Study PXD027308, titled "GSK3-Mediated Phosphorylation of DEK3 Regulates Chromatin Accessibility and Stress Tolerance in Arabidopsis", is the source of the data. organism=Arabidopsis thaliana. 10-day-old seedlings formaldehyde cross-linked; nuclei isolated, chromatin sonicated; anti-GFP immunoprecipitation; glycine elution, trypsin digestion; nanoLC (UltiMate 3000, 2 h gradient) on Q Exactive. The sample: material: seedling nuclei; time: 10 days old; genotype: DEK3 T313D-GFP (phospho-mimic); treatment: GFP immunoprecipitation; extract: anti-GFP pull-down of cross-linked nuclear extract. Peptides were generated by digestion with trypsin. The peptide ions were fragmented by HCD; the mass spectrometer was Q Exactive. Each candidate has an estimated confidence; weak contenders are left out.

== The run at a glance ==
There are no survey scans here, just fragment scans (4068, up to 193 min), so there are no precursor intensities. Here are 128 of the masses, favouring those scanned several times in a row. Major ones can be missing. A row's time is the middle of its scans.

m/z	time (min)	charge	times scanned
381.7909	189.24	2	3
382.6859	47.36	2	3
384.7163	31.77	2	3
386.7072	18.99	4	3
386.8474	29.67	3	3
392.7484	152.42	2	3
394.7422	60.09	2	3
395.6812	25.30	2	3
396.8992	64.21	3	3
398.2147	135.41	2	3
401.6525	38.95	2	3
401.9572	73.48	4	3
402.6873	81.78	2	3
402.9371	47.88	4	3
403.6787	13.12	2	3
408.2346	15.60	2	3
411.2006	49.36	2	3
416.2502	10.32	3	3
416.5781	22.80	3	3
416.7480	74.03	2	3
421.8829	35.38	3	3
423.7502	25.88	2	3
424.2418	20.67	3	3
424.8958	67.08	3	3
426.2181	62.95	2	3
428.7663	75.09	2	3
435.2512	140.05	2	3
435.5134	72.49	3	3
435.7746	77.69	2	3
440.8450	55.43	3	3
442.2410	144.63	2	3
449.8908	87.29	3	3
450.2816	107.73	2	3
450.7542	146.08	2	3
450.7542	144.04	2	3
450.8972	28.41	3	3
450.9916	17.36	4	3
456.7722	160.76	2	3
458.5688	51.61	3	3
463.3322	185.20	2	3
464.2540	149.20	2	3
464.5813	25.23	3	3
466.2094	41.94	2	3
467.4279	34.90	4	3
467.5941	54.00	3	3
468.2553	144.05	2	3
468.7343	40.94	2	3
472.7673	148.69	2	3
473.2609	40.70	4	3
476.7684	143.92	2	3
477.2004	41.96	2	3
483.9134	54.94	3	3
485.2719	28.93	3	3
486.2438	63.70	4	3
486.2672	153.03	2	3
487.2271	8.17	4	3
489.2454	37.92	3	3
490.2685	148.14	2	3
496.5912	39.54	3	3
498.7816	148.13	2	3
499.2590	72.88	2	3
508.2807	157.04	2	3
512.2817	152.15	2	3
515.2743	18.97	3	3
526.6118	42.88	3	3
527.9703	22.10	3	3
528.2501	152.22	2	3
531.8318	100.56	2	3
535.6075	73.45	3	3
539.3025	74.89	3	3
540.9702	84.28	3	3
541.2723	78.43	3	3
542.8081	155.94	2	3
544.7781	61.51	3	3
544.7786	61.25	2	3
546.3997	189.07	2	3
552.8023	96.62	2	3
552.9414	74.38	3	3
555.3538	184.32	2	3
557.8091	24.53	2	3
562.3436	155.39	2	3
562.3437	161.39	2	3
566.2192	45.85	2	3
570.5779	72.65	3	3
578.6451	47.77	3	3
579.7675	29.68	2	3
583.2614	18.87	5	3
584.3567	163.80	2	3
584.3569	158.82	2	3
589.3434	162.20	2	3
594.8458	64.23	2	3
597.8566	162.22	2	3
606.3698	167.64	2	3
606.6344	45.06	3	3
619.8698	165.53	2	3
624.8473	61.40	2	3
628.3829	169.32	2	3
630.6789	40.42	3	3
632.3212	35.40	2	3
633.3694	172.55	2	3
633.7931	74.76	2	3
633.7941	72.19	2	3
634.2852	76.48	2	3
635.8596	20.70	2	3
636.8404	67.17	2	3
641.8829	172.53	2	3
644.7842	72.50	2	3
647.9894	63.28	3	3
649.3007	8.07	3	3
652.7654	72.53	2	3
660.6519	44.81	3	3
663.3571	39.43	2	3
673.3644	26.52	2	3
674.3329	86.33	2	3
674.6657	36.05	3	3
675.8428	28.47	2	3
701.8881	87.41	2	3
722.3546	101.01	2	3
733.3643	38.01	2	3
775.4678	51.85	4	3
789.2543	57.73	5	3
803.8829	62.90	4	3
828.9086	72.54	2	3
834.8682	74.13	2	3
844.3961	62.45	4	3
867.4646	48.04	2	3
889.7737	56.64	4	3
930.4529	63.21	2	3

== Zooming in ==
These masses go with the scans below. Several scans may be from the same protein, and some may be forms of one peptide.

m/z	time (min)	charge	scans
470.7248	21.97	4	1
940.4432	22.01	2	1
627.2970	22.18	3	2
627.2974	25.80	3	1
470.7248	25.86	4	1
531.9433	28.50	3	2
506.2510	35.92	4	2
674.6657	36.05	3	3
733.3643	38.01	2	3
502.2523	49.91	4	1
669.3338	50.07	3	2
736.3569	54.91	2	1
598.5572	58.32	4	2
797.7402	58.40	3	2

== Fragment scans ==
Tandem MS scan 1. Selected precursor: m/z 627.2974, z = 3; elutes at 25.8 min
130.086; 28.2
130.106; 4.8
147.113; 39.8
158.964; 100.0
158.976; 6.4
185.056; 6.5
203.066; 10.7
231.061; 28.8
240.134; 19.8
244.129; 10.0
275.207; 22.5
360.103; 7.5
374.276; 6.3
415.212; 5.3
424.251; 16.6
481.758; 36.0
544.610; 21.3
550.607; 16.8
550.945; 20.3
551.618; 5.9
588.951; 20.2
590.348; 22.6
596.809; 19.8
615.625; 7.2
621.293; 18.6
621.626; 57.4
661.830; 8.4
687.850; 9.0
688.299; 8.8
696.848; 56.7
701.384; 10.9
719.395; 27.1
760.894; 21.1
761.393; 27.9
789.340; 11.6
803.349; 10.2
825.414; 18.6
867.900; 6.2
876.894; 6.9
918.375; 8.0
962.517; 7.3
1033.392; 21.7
Explained peaks:
* 147.113 = y1
* 275.207 = y2
* 374.276 = y3
* 590.348 = y5
* 719.395 = y6
* 424.251 = y7^2
* 962.517 = y8
* 481.758 = y8^2
* 596.809 = y10^2
* 696.848 = y12^2
* 760.894 = y13^2
* 825.414 = y14^2
* 588.951 = y15^3
* 231.061 = b2
* 360.103 = b3
* 918.375 = b8
* 1033.392 = b9
* 803.349 = b14^2
* 130.086 = y1-17
* 701.384 = y6-18
* 687.850 = y12-18^2
* 203.066 = a2
* 621.293 = precursor-18^3
* 621.626 = precursor-17^3
* 244.129 = internal-DK
* 761.393 = y13^2 M+1
Proposed sequence: DDEKAETEDKESEVKK
Estimated probability: 0.99
Next best: none
Protein: DEK domain-containing chromatin-associated protein 3 (DEK3, Q9SUA1)

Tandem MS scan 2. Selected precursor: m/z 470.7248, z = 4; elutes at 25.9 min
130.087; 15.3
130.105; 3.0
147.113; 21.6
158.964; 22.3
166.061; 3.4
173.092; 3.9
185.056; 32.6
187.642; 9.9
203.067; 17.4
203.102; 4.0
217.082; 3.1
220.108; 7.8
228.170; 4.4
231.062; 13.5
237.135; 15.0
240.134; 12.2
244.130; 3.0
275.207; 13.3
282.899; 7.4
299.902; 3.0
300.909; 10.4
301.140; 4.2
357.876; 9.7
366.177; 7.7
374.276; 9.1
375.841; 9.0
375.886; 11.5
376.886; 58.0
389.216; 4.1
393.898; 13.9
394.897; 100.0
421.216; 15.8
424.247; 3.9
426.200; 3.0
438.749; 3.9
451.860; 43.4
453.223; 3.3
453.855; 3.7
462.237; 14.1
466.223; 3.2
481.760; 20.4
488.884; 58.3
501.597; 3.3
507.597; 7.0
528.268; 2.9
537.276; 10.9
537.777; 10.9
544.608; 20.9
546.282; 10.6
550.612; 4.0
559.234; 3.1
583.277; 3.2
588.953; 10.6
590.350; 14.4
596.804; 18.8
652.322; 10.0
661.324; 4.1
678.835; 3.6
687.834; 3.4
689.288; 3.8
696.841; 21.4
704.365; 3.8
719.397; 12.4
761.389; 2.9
Same neutral mass as scan 1, in a different charge state and at about the same time. The peaks in common include that scan's y3, y5, y6, y7^2, y8^2, y10^2, y12^2 and y15^3.
Explained peaks:
* 147.113 = y1
* 275.207 = y2
* 374.276 = y3
* 187.642 = y3^2
* 590.350 = y5
* 719.397 = y6
* 424.247 = y7^2
* 481.760 = y8^2
* 546.282 = y9^2
* 596.804 = y10^2
* 661.324 = y11^2
* 696.841 = y12^2
* 507.597 = y13^3
* 550.612 = y14^3
* 588.953 = y15^3
* 231.062 = b2
* 559.234 = b5
* 689.288 = b12^2
* 130.087 = y1-17
* 537.276 = y9-18^2
* 652.322 = y11-18^2
* 687.834 = y12-18^2
* 203.067 = a2
* 466.223 = precursor-18^4
* 537.777 = y9-18^2 M+1
Proposed sequence: DDEKAETEDKESEVKK
Estimated probability: 0.99
Next best: none
Protein: DEK domain-containing chromatin-associated protein 3 (DEK3, Q9SUA1)

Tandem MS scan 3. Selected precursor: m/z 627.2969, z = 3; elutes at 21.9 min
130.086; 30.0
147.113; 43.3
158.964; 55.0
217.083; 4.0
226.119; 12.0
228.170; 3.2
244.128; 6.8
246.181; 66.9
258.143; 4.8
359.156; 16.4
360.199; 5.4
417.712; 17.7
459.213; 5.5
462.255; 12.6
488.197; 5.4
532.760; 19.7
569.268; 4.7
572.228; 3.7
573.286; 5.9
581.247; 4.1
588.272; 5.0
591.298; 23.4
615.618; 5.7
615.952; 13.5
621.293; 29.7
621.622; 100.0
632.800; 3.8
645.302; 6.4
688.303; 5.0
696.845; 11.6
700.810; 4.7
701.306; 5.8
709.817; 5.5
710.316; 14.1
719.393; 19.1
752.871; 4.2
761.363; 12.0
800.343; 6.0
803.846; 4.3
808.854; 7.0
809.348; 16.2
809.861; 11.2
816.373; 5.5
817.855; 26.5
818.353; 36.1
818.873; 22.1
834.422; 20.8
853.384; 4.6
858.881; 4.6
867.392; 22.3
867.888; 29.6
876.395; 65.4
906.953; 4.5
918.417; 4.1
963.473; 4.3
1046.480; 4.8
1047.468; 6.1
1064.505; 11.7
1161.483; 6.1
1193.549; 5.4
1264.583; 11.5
Explained peaks:
* 147.113 = y1
* 246.181 = y2
* 462.255 = y4
* 591.298 = y5
* 719.393 = y6
* 360.199 = y6^2
* 834.422 = y7
* 417.712 = y7^2
* 963.473 = y8
* 1064.505 = y9
* 532.760 = y9^2
* 1193.549 = y10
* 1264.583 = y11
* 632.800 = y11^2
* 696.845 = y12^2
* 761.363 = y13^2
* 818.873 = y14^2
* 876.395 = y15^2
* 244.128 = b2
* 359.156 = b3
* 488.197 = b4
* 816.373 = b7
* 459.213 = b8^2
* 1161.483 = b10
* 581.247 = b10^2
* 645.302 = b11^2
* 709.817 = b12^2
* 817.855 = b14^2
* 867.392 = b15^2
* 130.086 = y1-17
* 228.170 = y2-18
* 573.286 = y5-18
* 1047.468 = y9-17
* 588.272 = y10-18^2
* 867.888 = y15-17^2
* 226.119 = b2-18
* 700.810 = b12-18^2
* 701.306 = b12-17^2
* 808.854 = b14-18^2
* 809.348 = b14-17^2
* 858.881 = b15-17^2
* 621.293 = precursor-18^3
* 621.622 = precursor-17^3
* 217.083 = internal-ES
* 258.143 = internal-EK
* 818.353 = b14^2 M+1
Proposed sequence: KDDEKAETEDKESEVK
Estimated probability: 0.99
Next best: none
Protein: DEK domain-containing chromatin-associated protein 3 (DEK3, Q9SUA1)

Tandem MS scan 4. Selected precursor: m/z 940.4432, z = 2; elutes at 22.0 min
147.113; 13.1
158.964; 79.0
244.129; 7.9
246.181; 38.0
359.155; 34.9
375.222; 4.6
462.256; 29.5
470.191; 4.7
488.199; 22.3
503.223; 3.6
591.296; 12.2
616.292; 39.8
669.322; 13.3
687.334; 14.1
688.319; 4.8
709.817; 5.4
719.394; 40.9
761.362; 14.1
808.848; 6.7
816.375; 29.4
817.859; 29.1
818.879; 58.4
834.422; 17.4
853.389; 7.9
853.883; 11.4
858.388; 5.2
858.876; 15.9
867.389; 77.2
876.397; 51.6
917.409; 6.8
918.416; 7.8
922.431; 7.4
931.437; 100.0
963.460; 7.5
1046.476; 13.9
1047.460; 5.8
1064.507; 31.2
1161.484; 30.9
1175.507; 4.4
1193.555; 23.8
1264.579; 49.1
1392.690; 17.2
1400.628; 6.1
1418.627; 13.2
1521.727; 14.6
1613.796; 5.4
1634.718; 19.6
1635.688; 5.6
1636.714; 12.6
Same neutral mass as scan 3, at another charge and at about the same time. Recurring here: that scan's y7, y8, y9, y10, y11, y13^2, y14^2 and y15^2.
Explained peaks:
* 147.113 = y1
* 246.181 = y2
* 375.222 = y3
* 462.256 = y4
* 591.296 = y5
* 719.394 = y6
* 834.422 = y7
* 963.460 = y8
* 1064.507 = y9
* 1193.555 = y10
* 1264.579 = y11
* 1392.690 = y12
* 1521.727 = y13
* 761.362 = y13^2
* 818.879 = y14^2
* 876.397 = y15^2
* 244.129 = b2
* 359.155 = b3
* 488.199 = b4
* 616.292 = b5
* 687.334 = b6
* 816.375 = b7
* 917.409 = b8
* 1046.476 = b9
* 1161.484 = b10
* 1418.627 = b12
* 709.817 = b12^2
* 1634.718 = b14
* 817.859 = b14^2
* 867.389 = b15^2
* 470.191 = b4-18
* 669.322 = b6-18
* 1400.628 = b12-18
* 808.848 = b14-18^2
* 858.388 = b15-18^2
* 858.876 = b15-17^2
* 931.437 = precursor-18^2
* 918.416 = b8 M+1
Proposed sequence: KDDEKAETEDKESEVK
Estimated probability: 0.99
Next best: none
Protein: DEK domain-containing chromatin-associated protein 3 (DEK3, Q9SUA1)

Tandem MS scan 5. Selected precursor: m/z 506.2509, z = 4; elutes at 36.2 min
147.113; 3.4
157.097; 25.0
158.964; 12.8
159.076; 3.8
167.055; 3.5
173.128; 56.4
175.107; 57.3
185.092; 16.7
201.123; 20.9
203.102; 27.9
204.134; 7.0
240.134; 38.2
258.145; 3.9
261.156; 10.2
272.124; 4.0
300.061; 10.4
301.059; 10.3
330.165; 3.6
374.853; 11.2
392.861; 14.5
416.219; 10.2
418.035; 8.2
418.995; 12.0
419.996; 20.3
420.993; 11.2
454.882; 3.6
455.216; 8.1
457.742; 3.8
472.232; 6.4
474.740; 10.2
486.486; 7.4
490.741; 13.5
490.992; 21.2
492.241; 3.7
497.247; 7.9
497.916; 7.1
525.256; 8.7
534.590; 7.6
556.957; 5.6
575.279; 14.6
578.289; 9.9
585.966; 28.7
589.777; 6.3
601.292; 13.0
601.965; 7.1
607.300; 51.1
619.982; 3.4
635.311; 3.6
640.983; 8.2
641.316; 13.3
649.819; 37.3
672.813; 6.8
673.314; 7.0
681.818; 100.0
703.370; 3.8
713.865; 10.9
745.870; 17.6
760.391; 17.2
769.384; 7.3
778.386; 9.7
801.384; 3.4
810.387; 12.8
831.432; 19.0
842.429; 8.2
Explained peaks:
* 147.113 = y1
* 204.134 = y2
* 261.156 = y3
* 575.279 = y6
* 703.370 = y7
* 760.391 = y8
* 831.432 = y9
* 416.219 = y9^2
* 525.256 = y11^2
* 589.777 = y12^2
* 681.818 = y14^2
* 454.882 = y14^3
* 745.870 = y15^2
* 810.387 = y16^2
* 578.289 = y17^3
* 607.300 = y18^3
* 640.983 = y19^3
* 203.102 = b2
* 649.819 = y14-64^2
* 672.813 = y14-18^2
* 713.865 = y15-64^2
* 778.386 = y16-64^2
* 801.384 = y16-18^2
* 185.092 = b2-18
* 272.124 = b3-18
* 175.107 = a2
* 173.128 = internal-SL-28
* 201.123 = internal-SL
* 240.134 = internal-EK-18
* 258.145 = internal-EK
* 330.165 = internal-SLE
* 641.316 = y19^3 M+1
* 673.314 = y14-18^2 M+1
Proposed sequence: TTSLEKPSEAM[+15.9949]AGKENAGGK
Estimated probability: 0.99
Next best: none
Protein: DEK domain-containing chromatin-associated protein 3 (DEK3, Q9SUA1)

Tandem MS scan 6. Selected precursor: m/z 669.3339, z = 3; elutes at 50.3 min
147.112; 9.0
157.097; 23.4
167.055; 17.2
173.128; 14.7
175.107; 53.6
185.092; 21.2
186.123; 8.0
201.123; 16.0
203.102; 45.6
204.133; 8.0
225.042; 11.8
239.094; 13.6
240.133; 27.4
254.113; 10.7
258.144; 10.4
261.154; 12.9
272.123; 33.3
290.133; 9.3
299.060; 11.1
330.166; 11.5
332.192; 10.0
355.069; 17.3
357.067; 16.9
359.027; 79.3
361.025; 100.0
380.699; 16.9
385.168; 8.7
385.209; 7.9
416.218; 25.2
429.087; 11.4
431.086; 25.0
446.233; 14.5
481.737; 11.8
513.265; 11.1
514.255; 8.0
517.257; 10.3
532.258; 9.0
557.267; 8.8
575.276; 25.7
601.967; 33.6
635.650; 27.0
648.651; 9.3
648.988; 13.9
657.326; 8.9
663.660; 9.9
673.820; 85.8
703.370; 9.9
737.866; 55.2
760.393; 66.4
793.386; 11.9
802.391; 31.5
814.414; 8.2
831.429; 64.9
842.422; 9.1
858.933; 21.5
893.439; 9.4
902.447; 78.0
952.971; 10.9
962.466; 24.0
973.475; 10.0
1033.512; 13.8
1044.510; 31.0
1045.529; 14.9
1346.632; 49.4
Relative to scan 5, this peptide measures about 15.99 Da lighter. The peaks in common include scan 5's y1, y2, y3, y6, y7, y8, y9 and y9^2. Moved by the same mass, divided by the ion's charge: that scan's y11^2 to 517.257, y14^2 to 673.820, y15^2 to 737.866, y16^2 to 802.391, y18^3 to 601.967.
Explained peaks:
* 147.112 = y1
* 204.133 = y2
* 261.154 = y3
* 332.192 = y4
* 446.233 = y5
* 575.276 = y6
* 703.370 = y7
* 760.393 = y8
* 380.699 = y8^2
* 831.429 = y9
* 416.218 = y9^2
* 962.466 = y10
* 481.737 = y10^2
* 1033.512 = y11
* 517.257 = y11^2
* 1346.632 = y14
* 673.820 = y14^2
* 737.866 = y15^2
* 802.391 = y16^2
* 858.933 = y17^2
* 902.447 = y18^2
* 601.967 = y18^3
* 952.971 = y19^2
* 635.650 = y19^3
* 203.102 = b2
* 290.133 = b3
* 532.258 = b5
* 973.475 = b9
* 1044.510 = b10
* 186.123 = y2-18
* 557.267 = y6-18
* 793.386 = y16-18^2
* 893.439 = y18-18^2
* 185.092 = b2-18
* 272.123 = b3-18
* 385.209 = b4-18
* 175.107 = a2
* 663.660 = precursor-17^3
* 173.128 = internal-SL-28
* 201.123 = internal-SL
* 240.133 = internal-EK-18
* 258.144 = internal-EK
* 330.166 = internal-SLE
* 385.168 = internal-PSEA
Proposed sequence: TTSLEKPSEAMAGKENAGGK
Estimated probability: 0.99
Next best: none
Protein: DEK domain-containing chromatin-associated protein 3 (DEK3, Q9SUA1)

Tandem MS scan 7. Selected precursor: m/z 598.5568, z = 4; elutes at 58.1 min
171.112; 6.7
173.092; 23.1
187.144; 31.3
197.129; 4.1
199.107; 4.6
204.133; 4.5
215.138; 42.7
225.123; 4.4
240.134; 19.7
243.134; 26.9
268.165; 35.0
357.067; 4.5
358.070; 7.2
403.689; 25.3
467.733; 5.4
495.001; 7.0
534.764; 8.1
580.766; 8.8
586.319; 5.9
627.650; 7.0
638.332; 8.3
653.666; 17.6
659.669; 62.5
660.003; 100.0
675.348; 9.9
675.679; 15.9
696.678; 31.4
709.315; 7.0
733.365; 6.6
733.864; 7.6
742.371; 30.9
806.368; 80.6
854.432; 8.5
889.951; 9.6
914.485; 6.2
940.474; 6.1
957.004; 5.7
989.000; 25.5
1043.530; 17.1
Explained peaks:
* 204.133 = y2
* 709.315 = y7
* 806.368 = y8
* 403.689 = y8^2
* 467.733 = y9^2
* 733.365 = y14^2
* 854.432 = y16^2
* 889.951 = y17^2
* 940.474 = y18^2
* 989.000 = y19^2
* 659.669 = y19^3
* 173.092 = b2
* 742.371 = y8-64
* 957.004 = y19-64^2
* 268.165 = b3-18
* 171.112 = internal-PT-28
* 187.144 = internal-TI-28
* 197.129 = internal-TI-18
* 199.107 = internal-PT
* 215.138 = internal-TI
* 225.123 = internal-IE-18
* 243.134 = internal-IE
* 660.003 = y19^3 M+1
* 733.864 = y14^2 M+1
Proposed sequence: ATIEPTANKTTSLEKPSEAM[+15.9949]AGK
Estimated probability: 0.90
Next best: none
Protein: DEK domain-containing chromatin-associated protein 3 (DEK3, Q9SUA1)

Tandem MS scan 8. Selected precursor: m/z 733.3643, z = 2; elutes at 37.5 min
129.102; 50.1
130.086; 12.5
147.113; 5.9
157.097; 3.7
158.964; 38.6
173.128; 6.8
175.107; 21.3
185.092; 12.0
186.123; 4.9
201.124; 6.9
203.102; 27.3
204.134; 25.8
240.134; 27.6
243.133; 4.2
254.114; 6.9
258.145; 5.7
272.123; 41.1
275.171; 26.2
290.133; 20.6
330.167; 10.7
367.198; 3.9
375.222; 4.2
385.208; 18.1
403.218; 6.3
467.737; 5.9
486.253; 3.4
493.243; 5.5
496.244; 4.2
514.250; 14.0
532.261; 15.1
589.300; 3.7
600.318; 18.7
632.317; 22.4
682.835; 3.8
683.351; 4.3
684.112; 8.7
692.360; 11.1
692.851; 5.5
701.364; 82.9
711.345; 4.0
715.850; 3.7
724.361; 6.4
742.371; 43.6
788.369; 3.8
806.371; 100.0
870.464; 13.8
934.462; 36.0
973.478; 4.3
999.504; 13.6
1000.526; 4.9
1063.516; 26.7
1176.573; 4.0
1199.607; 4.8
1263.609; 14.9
Relative to scan 5, the neutral mass is about 556.26 Da lighter. Recurring here: scan 5's b2, y1 and y2. Moved by the same mass, divided by the ion's charge: scan 5's y9 to 275.171 (y3 here), y15^2 to 467.737 (y9^2 here).
Explained peaks:
* 147.113 = y1
* 204.134 = y2
* 275.171 = y3
* 493.243 = y5
* 806.371 = y8
* 934.462 = y9
* 467.737 = y9^2
* 1063.516 = y10
* 1176.573 = y11
* 1263.609 = y12
* 632.317 = y12^2
* 682.835 = y13^2
* 203.102 = b2
* 290.133 = b3
* 403.218 = b4
* 532.261 = b5
* 973.478 = b9
* 129.102 = y1-18
* 130.086 = y1-17
* 186.123 = y2-18
* 258.145 = y3-17
* 742.371 = y8-64
* 788.369 = y8-18
* 870.464 = y9-64
* 999.504 = y10-64
* 600.318 = y12-64^2
* 185.092 = b2-18
* 272.123 = b3-18
* 385.208 = b4-18
* 514.250 = b5-18
* 175.107 = a2
* 375.222 = a4
* 701.364 = precursor-64^2
* 724.361 = precursor-18^2
* 173.128 = internal-SL-28
* 201.124 = internal-SL
* 243.133 = internal-LE
* 330.167 = internal-SLE
Proposed sequence: TTSLEKPSEAM[+15.9949]AGK
Estimated probability: 0.99
Next best: none
Protein: DEK domain-containing chromatin-associated protein 3 (DEK3, Q9SUA1)

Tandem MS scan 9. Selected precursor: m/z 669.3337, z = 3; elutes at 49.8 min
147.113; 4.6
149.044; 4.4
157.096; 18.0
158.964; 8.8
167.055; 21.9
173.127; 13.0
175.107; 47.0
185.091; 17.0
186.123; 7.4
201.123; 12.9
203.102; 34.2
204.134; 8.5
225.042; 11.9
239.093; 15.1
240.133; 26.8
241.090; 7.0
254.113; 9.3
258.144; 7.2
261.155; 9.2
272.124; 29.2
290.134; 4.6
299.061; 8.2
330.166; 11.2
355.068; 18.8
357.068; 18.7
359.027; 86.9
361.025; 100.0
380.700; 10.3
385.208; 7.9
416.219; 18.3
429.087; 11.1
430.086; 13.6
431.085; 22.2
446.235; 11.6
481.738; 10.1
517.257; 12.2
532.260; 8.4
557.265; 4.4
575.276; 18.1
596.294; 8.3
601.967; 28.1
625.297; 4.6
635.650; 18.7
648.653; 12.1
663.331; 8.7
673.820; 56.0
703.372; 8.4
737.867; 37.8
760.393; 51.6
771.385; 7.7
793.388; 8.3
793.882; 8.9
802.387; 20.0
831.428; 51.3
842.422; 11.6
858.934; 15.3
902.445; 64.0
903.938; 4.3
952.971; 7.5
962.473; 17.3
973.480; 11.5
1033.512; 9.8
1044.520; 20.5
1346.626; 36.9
Same precursor as scan 6. Shared peaks include that scan's y14^2, y15^2, y16^2, y17^2, y18^2, y18^3, y19^2 and y19^3.
Explained peaks:
* 147.113 = y1
* 204.134 = y2
* 261.155 = y3
* 446.235 = y5
* 575.276 = y6
* 703.372 = y7
* 760.393 = y8
* 380.700 = y8^2
* 831.428 = y9
* 416.219 = y9^2
* 962.473 = y10
* 481.738 = y10^2
* 1033.512 = y11
* 517.257 = y11^2
* 625.297 = y13^2
* 1346.626 = y14
* 673.820 = y14^2
* 737.867 = y15^2
* 802.387 = y16^2
* 858.934 = y17^2
* 902.445 = y18^2
* 601.967 = y18^3
* 952.971 = y19^2
* 635.650 = y19^3
* 203.102 = b2
* 290.134 = b3
* 532.260 = b5
* 973.480 = b9
* 1044.520 = b10
* 186.123 = y2-18
* 557.265 = y6-18
* 793.388 = y16-18^2
* 793.882 = y16-17^2
* 185.091 = b2-18
* 272.124 = b3-18
* 385.208 = b4-18
* 175.107 = a2
* 663.331 = precursor-18^3
* 173.127 = internal-SL-28
* 201.123 = internal-SL
* 240.133 = internal-EK-18
* 258.144 = internal-EK
* 330.166 = internal-SLE
Proposed sequence: TTSLEKPSEAMAGKENAGGK
Estimated probability: 0.99
Next best: none
Protein: DEK domain-containing chromatin-associated protein 3 (DEK3, Q9SUA1)

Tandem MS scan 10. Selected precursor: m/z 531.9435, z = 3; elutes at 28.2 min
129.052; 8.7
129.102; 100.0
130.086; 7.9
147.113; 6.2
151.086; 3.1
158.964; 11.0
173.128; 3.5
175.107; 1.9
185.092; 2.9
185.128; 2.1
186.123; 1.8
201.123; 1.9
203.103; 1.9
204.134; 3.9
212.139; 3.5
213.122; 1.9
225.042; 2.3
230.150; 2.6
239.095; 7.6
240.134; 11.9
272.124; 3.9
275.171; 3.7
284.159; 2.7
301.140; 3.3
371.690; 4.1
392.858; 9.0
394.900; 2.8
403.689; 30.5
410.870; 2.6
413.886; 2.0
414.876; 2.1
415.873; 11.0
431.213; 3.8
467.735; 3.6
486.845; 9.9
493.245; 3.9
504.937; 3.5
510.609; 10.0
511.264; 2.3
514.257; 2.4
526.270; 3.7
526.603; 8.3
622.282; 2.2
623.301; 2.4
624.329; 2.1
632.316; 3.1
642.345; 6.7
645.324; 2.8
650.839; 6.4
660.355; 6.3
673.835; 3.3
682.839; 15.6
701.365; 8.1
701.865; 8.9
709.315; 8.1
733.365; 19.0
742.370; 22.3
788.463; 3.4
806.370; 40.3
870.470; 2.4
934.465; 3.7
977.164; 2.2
Against scan 8, the neutral mass is about 128.09 Da heavier. Shared peaks include that scan's y2, y3, y5, y8, y9, y9^2, y12^2 and y13^2. Moved by the same mass: that scan's b5 to 660.355 (b6 here).
Explained peaks:
* 147.113 = y1
* 204.134 = y2
* 275.171 = y3
* 493.245 = y5
* 622.282 = y6
* 709.315 = y7
* 806.370 = y8
* 403.689 = y8^2
* 934.465 = y9
* 467.735 = y9^2
* 632.316 = y12^2
* 682.839 = y13^2
* 733.365 = y14^2
* 230.150 = b2
* 660.355 = b6
* 129.102 = y1-18
* 130.086 = y1-17
* 186.123 = y2-18
* 645.324 = y7-64
* 742.370 = y8-64
* 371.690 = y8-64^2
* 870.470 = y9-64
* 650.839 = y13-64^2
* 673.835 = y13-18^2
* 701.365 = y14-64^2
* 212.139 = b2-18
* 213.122 = b2-17
* 642.345 = b6-18
* 510.609 = precursor-64^3
* 526.270 = precursor-17^3
* 431.213 = internal-TSLE
* 701.865 = y14-64^2 M+1
Proposed sequence: KTTSLEKPSEAM[+15.9949]AGK
Estimated probability: 0.99
Next best: none
Protein: DEK domain-containing chromatin-associated protein 3 (DEK3, Q9SUA1)

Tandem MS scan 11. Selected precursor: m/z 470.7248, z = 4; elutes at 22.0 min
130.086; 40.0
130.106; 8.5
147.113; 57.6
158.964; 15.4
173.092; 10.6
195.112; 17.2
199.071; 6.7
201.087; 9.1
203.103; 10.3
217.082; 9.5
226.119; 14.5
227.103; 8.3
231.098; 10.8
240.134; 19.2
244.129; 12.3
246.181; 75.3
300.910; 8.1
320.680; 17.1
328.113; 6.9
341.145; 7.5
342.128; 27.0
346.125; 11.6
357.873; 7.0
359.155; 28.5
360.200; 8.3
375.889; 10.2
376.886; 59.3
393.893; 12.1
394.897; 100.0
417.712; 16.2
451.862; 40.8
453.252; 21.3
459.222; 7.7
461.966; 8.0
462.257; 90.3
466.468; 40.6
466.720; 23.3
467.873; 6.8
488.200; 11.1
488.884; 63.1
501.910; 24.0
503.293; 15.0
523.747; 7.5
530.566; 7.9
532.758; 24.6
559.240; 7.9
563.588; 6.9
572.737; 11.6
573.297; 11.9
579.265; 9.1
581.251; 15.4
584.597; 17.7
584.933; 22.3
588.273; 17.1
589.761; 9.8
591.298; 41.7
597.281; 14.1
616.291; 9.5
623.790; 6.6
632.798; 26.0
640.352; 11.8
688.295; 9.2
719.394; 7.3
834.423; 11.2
Same neutral mass as scan 3, in a different charge state and at about the same time. Recurring here: scan 3's y4, y5, y6, y6^2, y7, y7^2, y9^2 and y11^2.
Explained peaks:
* 147.113 = y1
* 246.181 = y2
* 462.257 = y4
* 591.298 = y5
* 719.394 = y6
* 360.200 = y6^2
* 834.423 = y7
* 417.712 = y7^2
* 532.758 = y9^2
* 597.281 = y10^2
* 632.798 = y11^2
* 584.597 = y15^3
* 244.129 = b2
* 359.155 = b3
* 488.200 = b4
* 616.291 = b5
* 581.251 = b10^2
* 130.086 = y1-17
* 523.747 = y9-18^2
* 588.273 = y10-18^2
* 623.790 = y11-18^2
* 226.119 = b2-18
* 227.103 = b2-17
* 341.145 = b3-18
* 342.128 = b3-17
* 572.737 = b10-17^2
* 466.468 = precursor-17^4
* 173.092 = internal-AE-28
* 199.071 = internal-ES-18
* 201.087 = internal-AE
* 203.103 = internal-ET-28
* 217.082 = internal-ES
* 231.098 = internal-ET
* 328.113 = internal-TED-18
* 346.125 = internal-TED
* 466.720 = precursor-17^4 M+1
* 584.933 = y15^3 M+1
Proposed sequence: KDDEKAETEDKESEVK
Estimated probability: 0.99
Next best: none
Protein: DEK domain-containing chromatin-associated protein 3 (DEK3, Q9SUA1)

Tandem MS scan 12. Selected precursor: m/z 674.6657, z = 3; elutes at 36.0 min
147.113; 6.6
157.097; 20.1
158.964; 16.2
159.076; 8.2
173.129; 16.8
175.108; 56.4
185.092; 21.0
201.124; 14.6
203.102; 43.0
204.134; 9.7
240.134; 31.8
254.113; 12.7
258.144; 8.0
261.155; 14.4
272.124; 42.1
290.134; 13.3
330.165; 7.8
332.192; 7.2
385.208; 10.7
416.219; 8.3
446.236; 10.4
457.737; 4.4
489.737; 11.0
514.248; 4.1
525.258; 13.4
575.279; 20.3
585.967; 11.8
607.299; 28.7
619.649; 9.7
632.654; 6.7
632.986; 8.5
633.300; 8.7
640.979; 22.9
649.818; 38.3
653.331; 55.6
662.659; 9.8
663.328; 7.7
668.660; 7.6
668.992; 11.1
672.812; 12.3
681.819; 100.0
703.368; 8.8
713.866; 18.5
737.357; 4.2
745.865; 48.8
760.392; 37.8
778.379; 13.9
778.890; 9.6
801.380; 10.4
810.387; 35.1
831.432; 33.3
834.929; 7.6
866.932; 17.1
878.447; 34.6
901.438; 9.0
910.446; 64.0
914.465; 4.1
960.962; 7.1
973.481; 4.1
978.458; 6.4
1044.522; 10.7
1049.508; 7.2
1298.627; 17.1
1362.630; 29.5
The same neutral mass as scan 5, in a different charge state and at about the same time. Recurring here: that scan's y9, y9^2, y11^2, y14^2, y15^2, y16^2, y18^3 and y19^3.
Explained peaks:
* 147.113 = y1
* 204.134 = y2
* 261.155 = y3
* 332.192 = y4
* 446.236 = y5
* 575.279 = y6
* 703.368 = y7
* 760.392 = y8
* 831.432 = y9
* 416.219 = y9^2
* 978.458 = y10
* 489.737 = y10^2
* 1049.508 = y11
* 525.258 = y11^2
* 1362.630 = y14
* 681.819 = y14^2
* 745.865 = y15^2
* 810.387 = y16^2
* 866.932 = y17^2
* 910.446 = y18^2
* 607.299 = y18^3
* 960.962 = y19^2
* 640.979 = y19^3
* 203.102 = b2
* 290.134 = b3
* 973.481 = b9
* 1044.522 = b10
* 914.465 = y10-64
* 457.737 = y10-64^2
* 1298.627 = y14-64
* 649.818 = y14-64^2
* 672.812 = y14-18^2
* 713.866 = y15-64^2
* 737.357 = y15-17^2
* 801.380 = y16-18^2
* 834.929 = y17-64^2
* 878.447 = y18-64^2
* 901.438 = y18-18^2
* 185.092 = b2-18
* 272.124 = b3-18
* 385.208 = b4-18
* 514.248 = b5-18
* 175.108 = a2
* 653.331 = precursor-64^3
* 668.660 = precursor-18^3
* 668.992 = precursor-17^3
* 173.129 = internal-SL-28
* 201.124 = internal-SL
* 240.134 = internal-EK-18
* 258.144 = internal-EK
* 330.165 = internal-SLE
Proposed sequence: TTSLEKPSEAM[+15.9949]AGKENAGGK
Estimated probability: 0.99
Next best: none
Protein: DEK domain-containing chromatin-associated protein 3 (DEK3, Q9SUA1)

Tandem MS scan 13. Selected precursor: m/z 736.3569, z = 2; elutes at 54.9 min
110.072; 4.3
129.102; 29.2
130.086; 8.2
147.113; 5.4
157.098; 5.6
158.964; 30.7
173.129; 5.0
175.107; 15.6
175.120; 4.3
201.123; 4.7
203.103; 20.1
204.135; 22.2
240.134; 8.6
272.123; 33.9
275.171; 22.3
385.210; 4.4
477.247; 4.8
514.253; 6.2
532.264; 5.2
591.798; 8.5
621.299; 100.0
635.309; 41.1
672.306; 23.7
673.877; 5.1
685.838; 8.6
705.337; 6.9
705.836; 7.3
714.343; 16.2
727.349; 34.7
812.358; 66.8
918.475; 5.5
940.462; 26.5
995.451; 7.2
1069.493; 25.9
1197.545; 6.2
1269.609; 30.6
Compared with scan 8, the neutral mass is about 5.99 Da heavier. Shared peaks include scan 8's b2, b5, y1, y2 and y3. Shifted by that mass, divided by the ion's charge: scan 8's y8 to 812.358, y9 to 940.462, y10 to 1069.493, y12 to 1269.609, y12^2 to 635.309.
Explained peaks:
* 147.113 = y1
* 204.135 = y2
* 275.171 = y3
* 477.247 = y5
* 812.358 = y8
* 940.462 = y9
* 1069.493 = y10
* 591.798 = y11^2
* 1269.609 = y12
* 635.309 = y12^2
* 685.838 = y13^2
* 203.103 = b2
* 532.264 = b5
* 995.451 = b9
* 1197.545 = b11
* 129.102 = y1-18
* 130.086 = y1-17
* 272.123 = b3-18
* 385.210 = b4-18
* 514.253 = b5-18
* 175.107 = a2
* 727.349 = precursor-18^2
* 173.129 = internal-SL-28
* 201.123 = internal-SL
Proposed sequence: TTSLEKPSEAMAGK with a sodium ion in place of a proton (+21.982 Da); the site is not settled
Estimated probability: 0.90
Next best: none
Protein: DEK domain-containing chromatin-associated protein 3 (DEK3, Q9SUA1)

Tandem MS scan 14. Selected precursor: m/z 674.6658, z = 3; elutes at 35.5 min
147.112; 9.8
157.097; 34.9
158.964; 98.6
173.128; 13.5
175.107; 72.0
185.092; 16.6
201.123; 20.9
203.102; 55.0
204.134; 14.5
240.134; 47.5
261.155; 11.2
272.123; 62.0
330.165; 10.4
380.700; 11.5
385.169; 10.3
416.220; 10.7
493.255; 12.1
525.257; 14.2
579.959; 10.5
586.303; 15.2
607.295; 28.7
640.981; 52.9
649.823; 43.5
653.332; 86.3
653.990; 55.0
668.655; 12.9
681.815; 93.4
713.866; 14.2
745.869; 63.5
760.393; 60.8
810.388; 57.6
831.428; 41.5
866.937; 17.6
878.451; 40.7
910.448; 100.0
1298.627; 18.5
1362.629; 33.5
The same precursor as scan 12. The peaks in common include that scan's y14, y14^2, y15^2, y16^2, y17^2, y18^2, y18^3 and y19^3.
Explained peaks:
* 147.112 = y1
* 204.134 = y2
* 261.155 = y3
* 760.393 = y8
* 380.700 = y8^2
* 831.428 = y9
* 416.220 = y9^2
* 525.257 = y11^2
* 1362.629 = y14
* 681.815 = y14^2
* 745.869 = y15^2
* 810.388 = y16^2
* 866.937 = y17^2
* 910.448 = y18^2
* 607.295 = y18^3
* 640.981 = y19^3
* 203.102 = b2
* 493.255 = y11-64^2
* 1298.627 = y14-64
* 649.823 = y14-64^2
* 713.866 = y15-64^2
* 878.451 = y18-64^2
* 185.092 = b2-18
* 272.123 = b3-18
* 175.107 = a2
* 653.332 = precursor-64^3
* 668.655 = precursor-18^3
* 173.128 = internal-SL-28
* 201.123 = internal-SL
* 330.165 = internal-SLE
* 385.169 = internal-PSEA
Proposed sequence: TTSLEKPSEAM[+15.9949]AGKENAGGK
Estimated probability: 0.99
Next best: none
Protein: DEK domain-containing chromatin-associated protein 3 (DEK3, Q9SUA1)

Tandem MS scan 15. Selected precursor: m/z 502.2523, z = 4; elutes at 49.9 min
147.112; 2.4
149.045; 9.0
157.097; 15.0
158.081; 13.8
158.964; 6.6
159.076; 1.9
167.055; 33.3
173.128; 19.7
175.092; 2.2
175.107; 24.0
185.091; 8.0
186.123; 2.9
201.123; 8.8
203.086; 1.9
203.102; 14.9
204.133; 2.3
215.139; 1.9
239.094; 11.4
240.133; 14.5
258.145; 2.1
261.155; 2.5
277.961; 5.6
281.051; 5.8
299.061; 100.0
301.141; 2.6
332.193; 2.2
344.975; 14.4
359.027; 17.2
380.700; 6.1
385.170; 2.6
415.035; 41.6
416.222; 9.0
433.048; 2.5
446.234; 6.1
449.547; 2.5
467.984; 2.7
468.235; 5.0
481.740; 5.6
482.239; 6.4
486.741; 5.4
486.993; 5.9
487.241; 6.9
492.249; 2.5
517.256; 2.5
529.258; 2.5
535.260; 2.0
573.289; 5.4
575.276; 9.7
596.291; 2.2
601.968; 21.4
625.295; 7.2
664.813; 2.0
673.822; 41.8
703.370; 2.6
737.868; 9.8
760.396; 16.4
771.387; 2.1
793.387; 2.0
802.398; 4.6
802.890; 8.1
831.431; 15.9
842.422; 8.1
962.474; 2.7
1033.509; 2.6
The same neutral mass as scan 6, in a different charge state and at about the same time. Shared peaks include that scan's y10, y10^2, y11, y11^2, y14^2, y15^2, y16^2 and y18^3.
Explained peaks:
* 147.112 = y1
* 204.133 = y2
* 261.155 = y3
* 332.193 = y4
* 446.234 = y5
* 575.276 = y6
* 703.370 = y7
* 760.396 = y8
* 380.700 = y8^2
* 831.431 = y9
* 416.222 = y9^2
* 962.474 = y10
* 481.740 = y10^2
* 1033.509 = y11
* 517.256 = y11^2
* 625.295 = y13^2
* 673.822 = y14^2
* 449.547 = y14^3
* 737.868 = y15^2
* 492.249 = y15^3
* 802.398 = y16^2
* 535.260 = y16^3
* 601.968 = y18^3
* 203.102 = b2
* 487.241 = b9^2
* 186.123 = y2-18
* 664.813 = y14-18^2
* 793.387 = y16-18^2
* 185.091 = b2-18
* 175.107 = a2
* 385.170 = internal-PSEA
* 482.239 = y10^2 M+1
Proposed sequence: TTSLEKPSEAMAGKENAGGK
Estimated probability: 0.99
Next best: none
Protein: DEK domain-containing chromatin-associated protein 3 (DEK3, Q9SUA1)

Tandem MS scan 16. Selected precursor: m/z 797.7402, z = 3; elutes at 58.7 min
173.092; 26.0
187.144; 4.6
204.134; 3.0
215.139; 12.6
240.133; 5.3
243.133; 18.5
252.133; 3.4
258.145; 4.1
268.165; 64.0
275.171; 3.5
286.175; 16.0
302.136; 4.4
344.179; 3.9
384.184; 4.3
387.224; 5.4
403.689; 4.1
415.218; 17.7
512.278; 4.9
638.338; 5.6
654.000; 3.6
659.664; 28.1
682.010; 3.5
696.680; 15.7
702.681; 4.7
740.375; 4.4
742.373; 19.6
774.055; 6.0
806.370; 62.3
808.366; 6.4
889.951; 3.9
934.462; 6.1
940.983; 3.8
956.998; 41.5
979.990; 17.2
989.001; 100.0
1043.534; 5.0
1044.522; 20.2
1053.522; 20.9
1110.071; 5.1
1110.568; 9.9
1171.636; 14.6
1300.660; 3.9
The same neutral mass as scan 7, at another charge. Recurring here: that scan's b2, y2, y8, y8^2, y17^2 and y19^2.
Explained peaks:
* 204.134 = y2
* 275.171 = y3
* 806.370 = y8
* 403.689 = y8^2
* 934.462 = y9
* 889.951 = y17^2
* 989.001 = y19^2
* 1053.522 = y20^2
* 702.681 = y20^3
* 1110.071 = y21^2
* 740.375 = y21^3
* 173.092 = b2
* 286.175 = b3
* 415.218 = b4
* 258.145 = y3-17
* 742.373 = y8-64
* 956.998 = y19-64^2
* 979.990 = y19-18^2
* 1044.522 = y20-18^2
* 268.165 = b3-18
* 1110.568 = b11-18
* 940.983 = b18-18^2
* 387.224 = a4
* 187.144 = internal-TI-28
* 215.139 = internal-TI
* 243.133 = internal-IE
* 344.179 = internal-TIE
* 384.184 = internal-PTAN
Proposed sequence: ATIEPTANKTTSLEKPSEAM[+15.9949]AGK
Estimated probability: 0.90
Next best: none
Protein: DEK domain-containing chromatin-associated protein 3 (DEK3, Q9SUA1)

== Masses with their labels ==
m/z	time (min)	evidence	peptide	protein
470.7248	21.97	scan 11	KDDEKAETEDKESEVK	DEK3
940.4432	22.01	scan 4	KDDEKAETEDKESEVK	DEK3
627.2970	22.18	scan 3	KDDEKAETEDKESEVK	DEK3
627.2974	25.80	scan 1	DDEKAETEDKESEVKK	DEK3
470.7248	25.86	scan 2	DDEKAETEDKESEVKK	DEK3
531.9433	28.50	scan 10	KTTSLEKPSEAM[+15.9949]AGK	DEK3
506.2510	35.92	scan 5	TTSLEKPSEAM[+15.9949]AGKENAGGK	DEK3
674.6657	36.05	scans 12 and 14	TTSLEKPSEAM[+15.9949]AGKENAGGK	DEK3
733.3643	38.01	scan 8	TTSLEKPSEAM[+15.9949]AGK	DEK3
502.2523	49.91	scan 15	TTSLEKPSEAMAGKENAGGK	DEK3
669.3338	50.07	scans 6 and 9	TTSLEKPSEAMAGKENAGGK	DEK3
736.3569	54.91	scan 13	TTSLEKPSEAMAGK with a sodium ion in place of a proton (+21.982 Da) (unlocalised)	DEK3
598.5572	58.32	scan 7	ATIEPTANKTTSLEKPSEAM[+15.9949]AGK	DEK3
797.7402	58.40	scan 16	ATIEPTANKTTSLEKPSEAM[+15.9949]AGK	DEK3

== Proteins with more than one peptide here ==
- Scans 1, 2, 3, 4, 5, 6, 7, 8, 9, 10, 11, 12, 13, 14, 15 and 16: 6 peptides of DEK domain-containing chromatin-associated protein 3 (DEK3, Q9SUA1). These scans cover residues 7-35 and 60-76 of its 763 residues.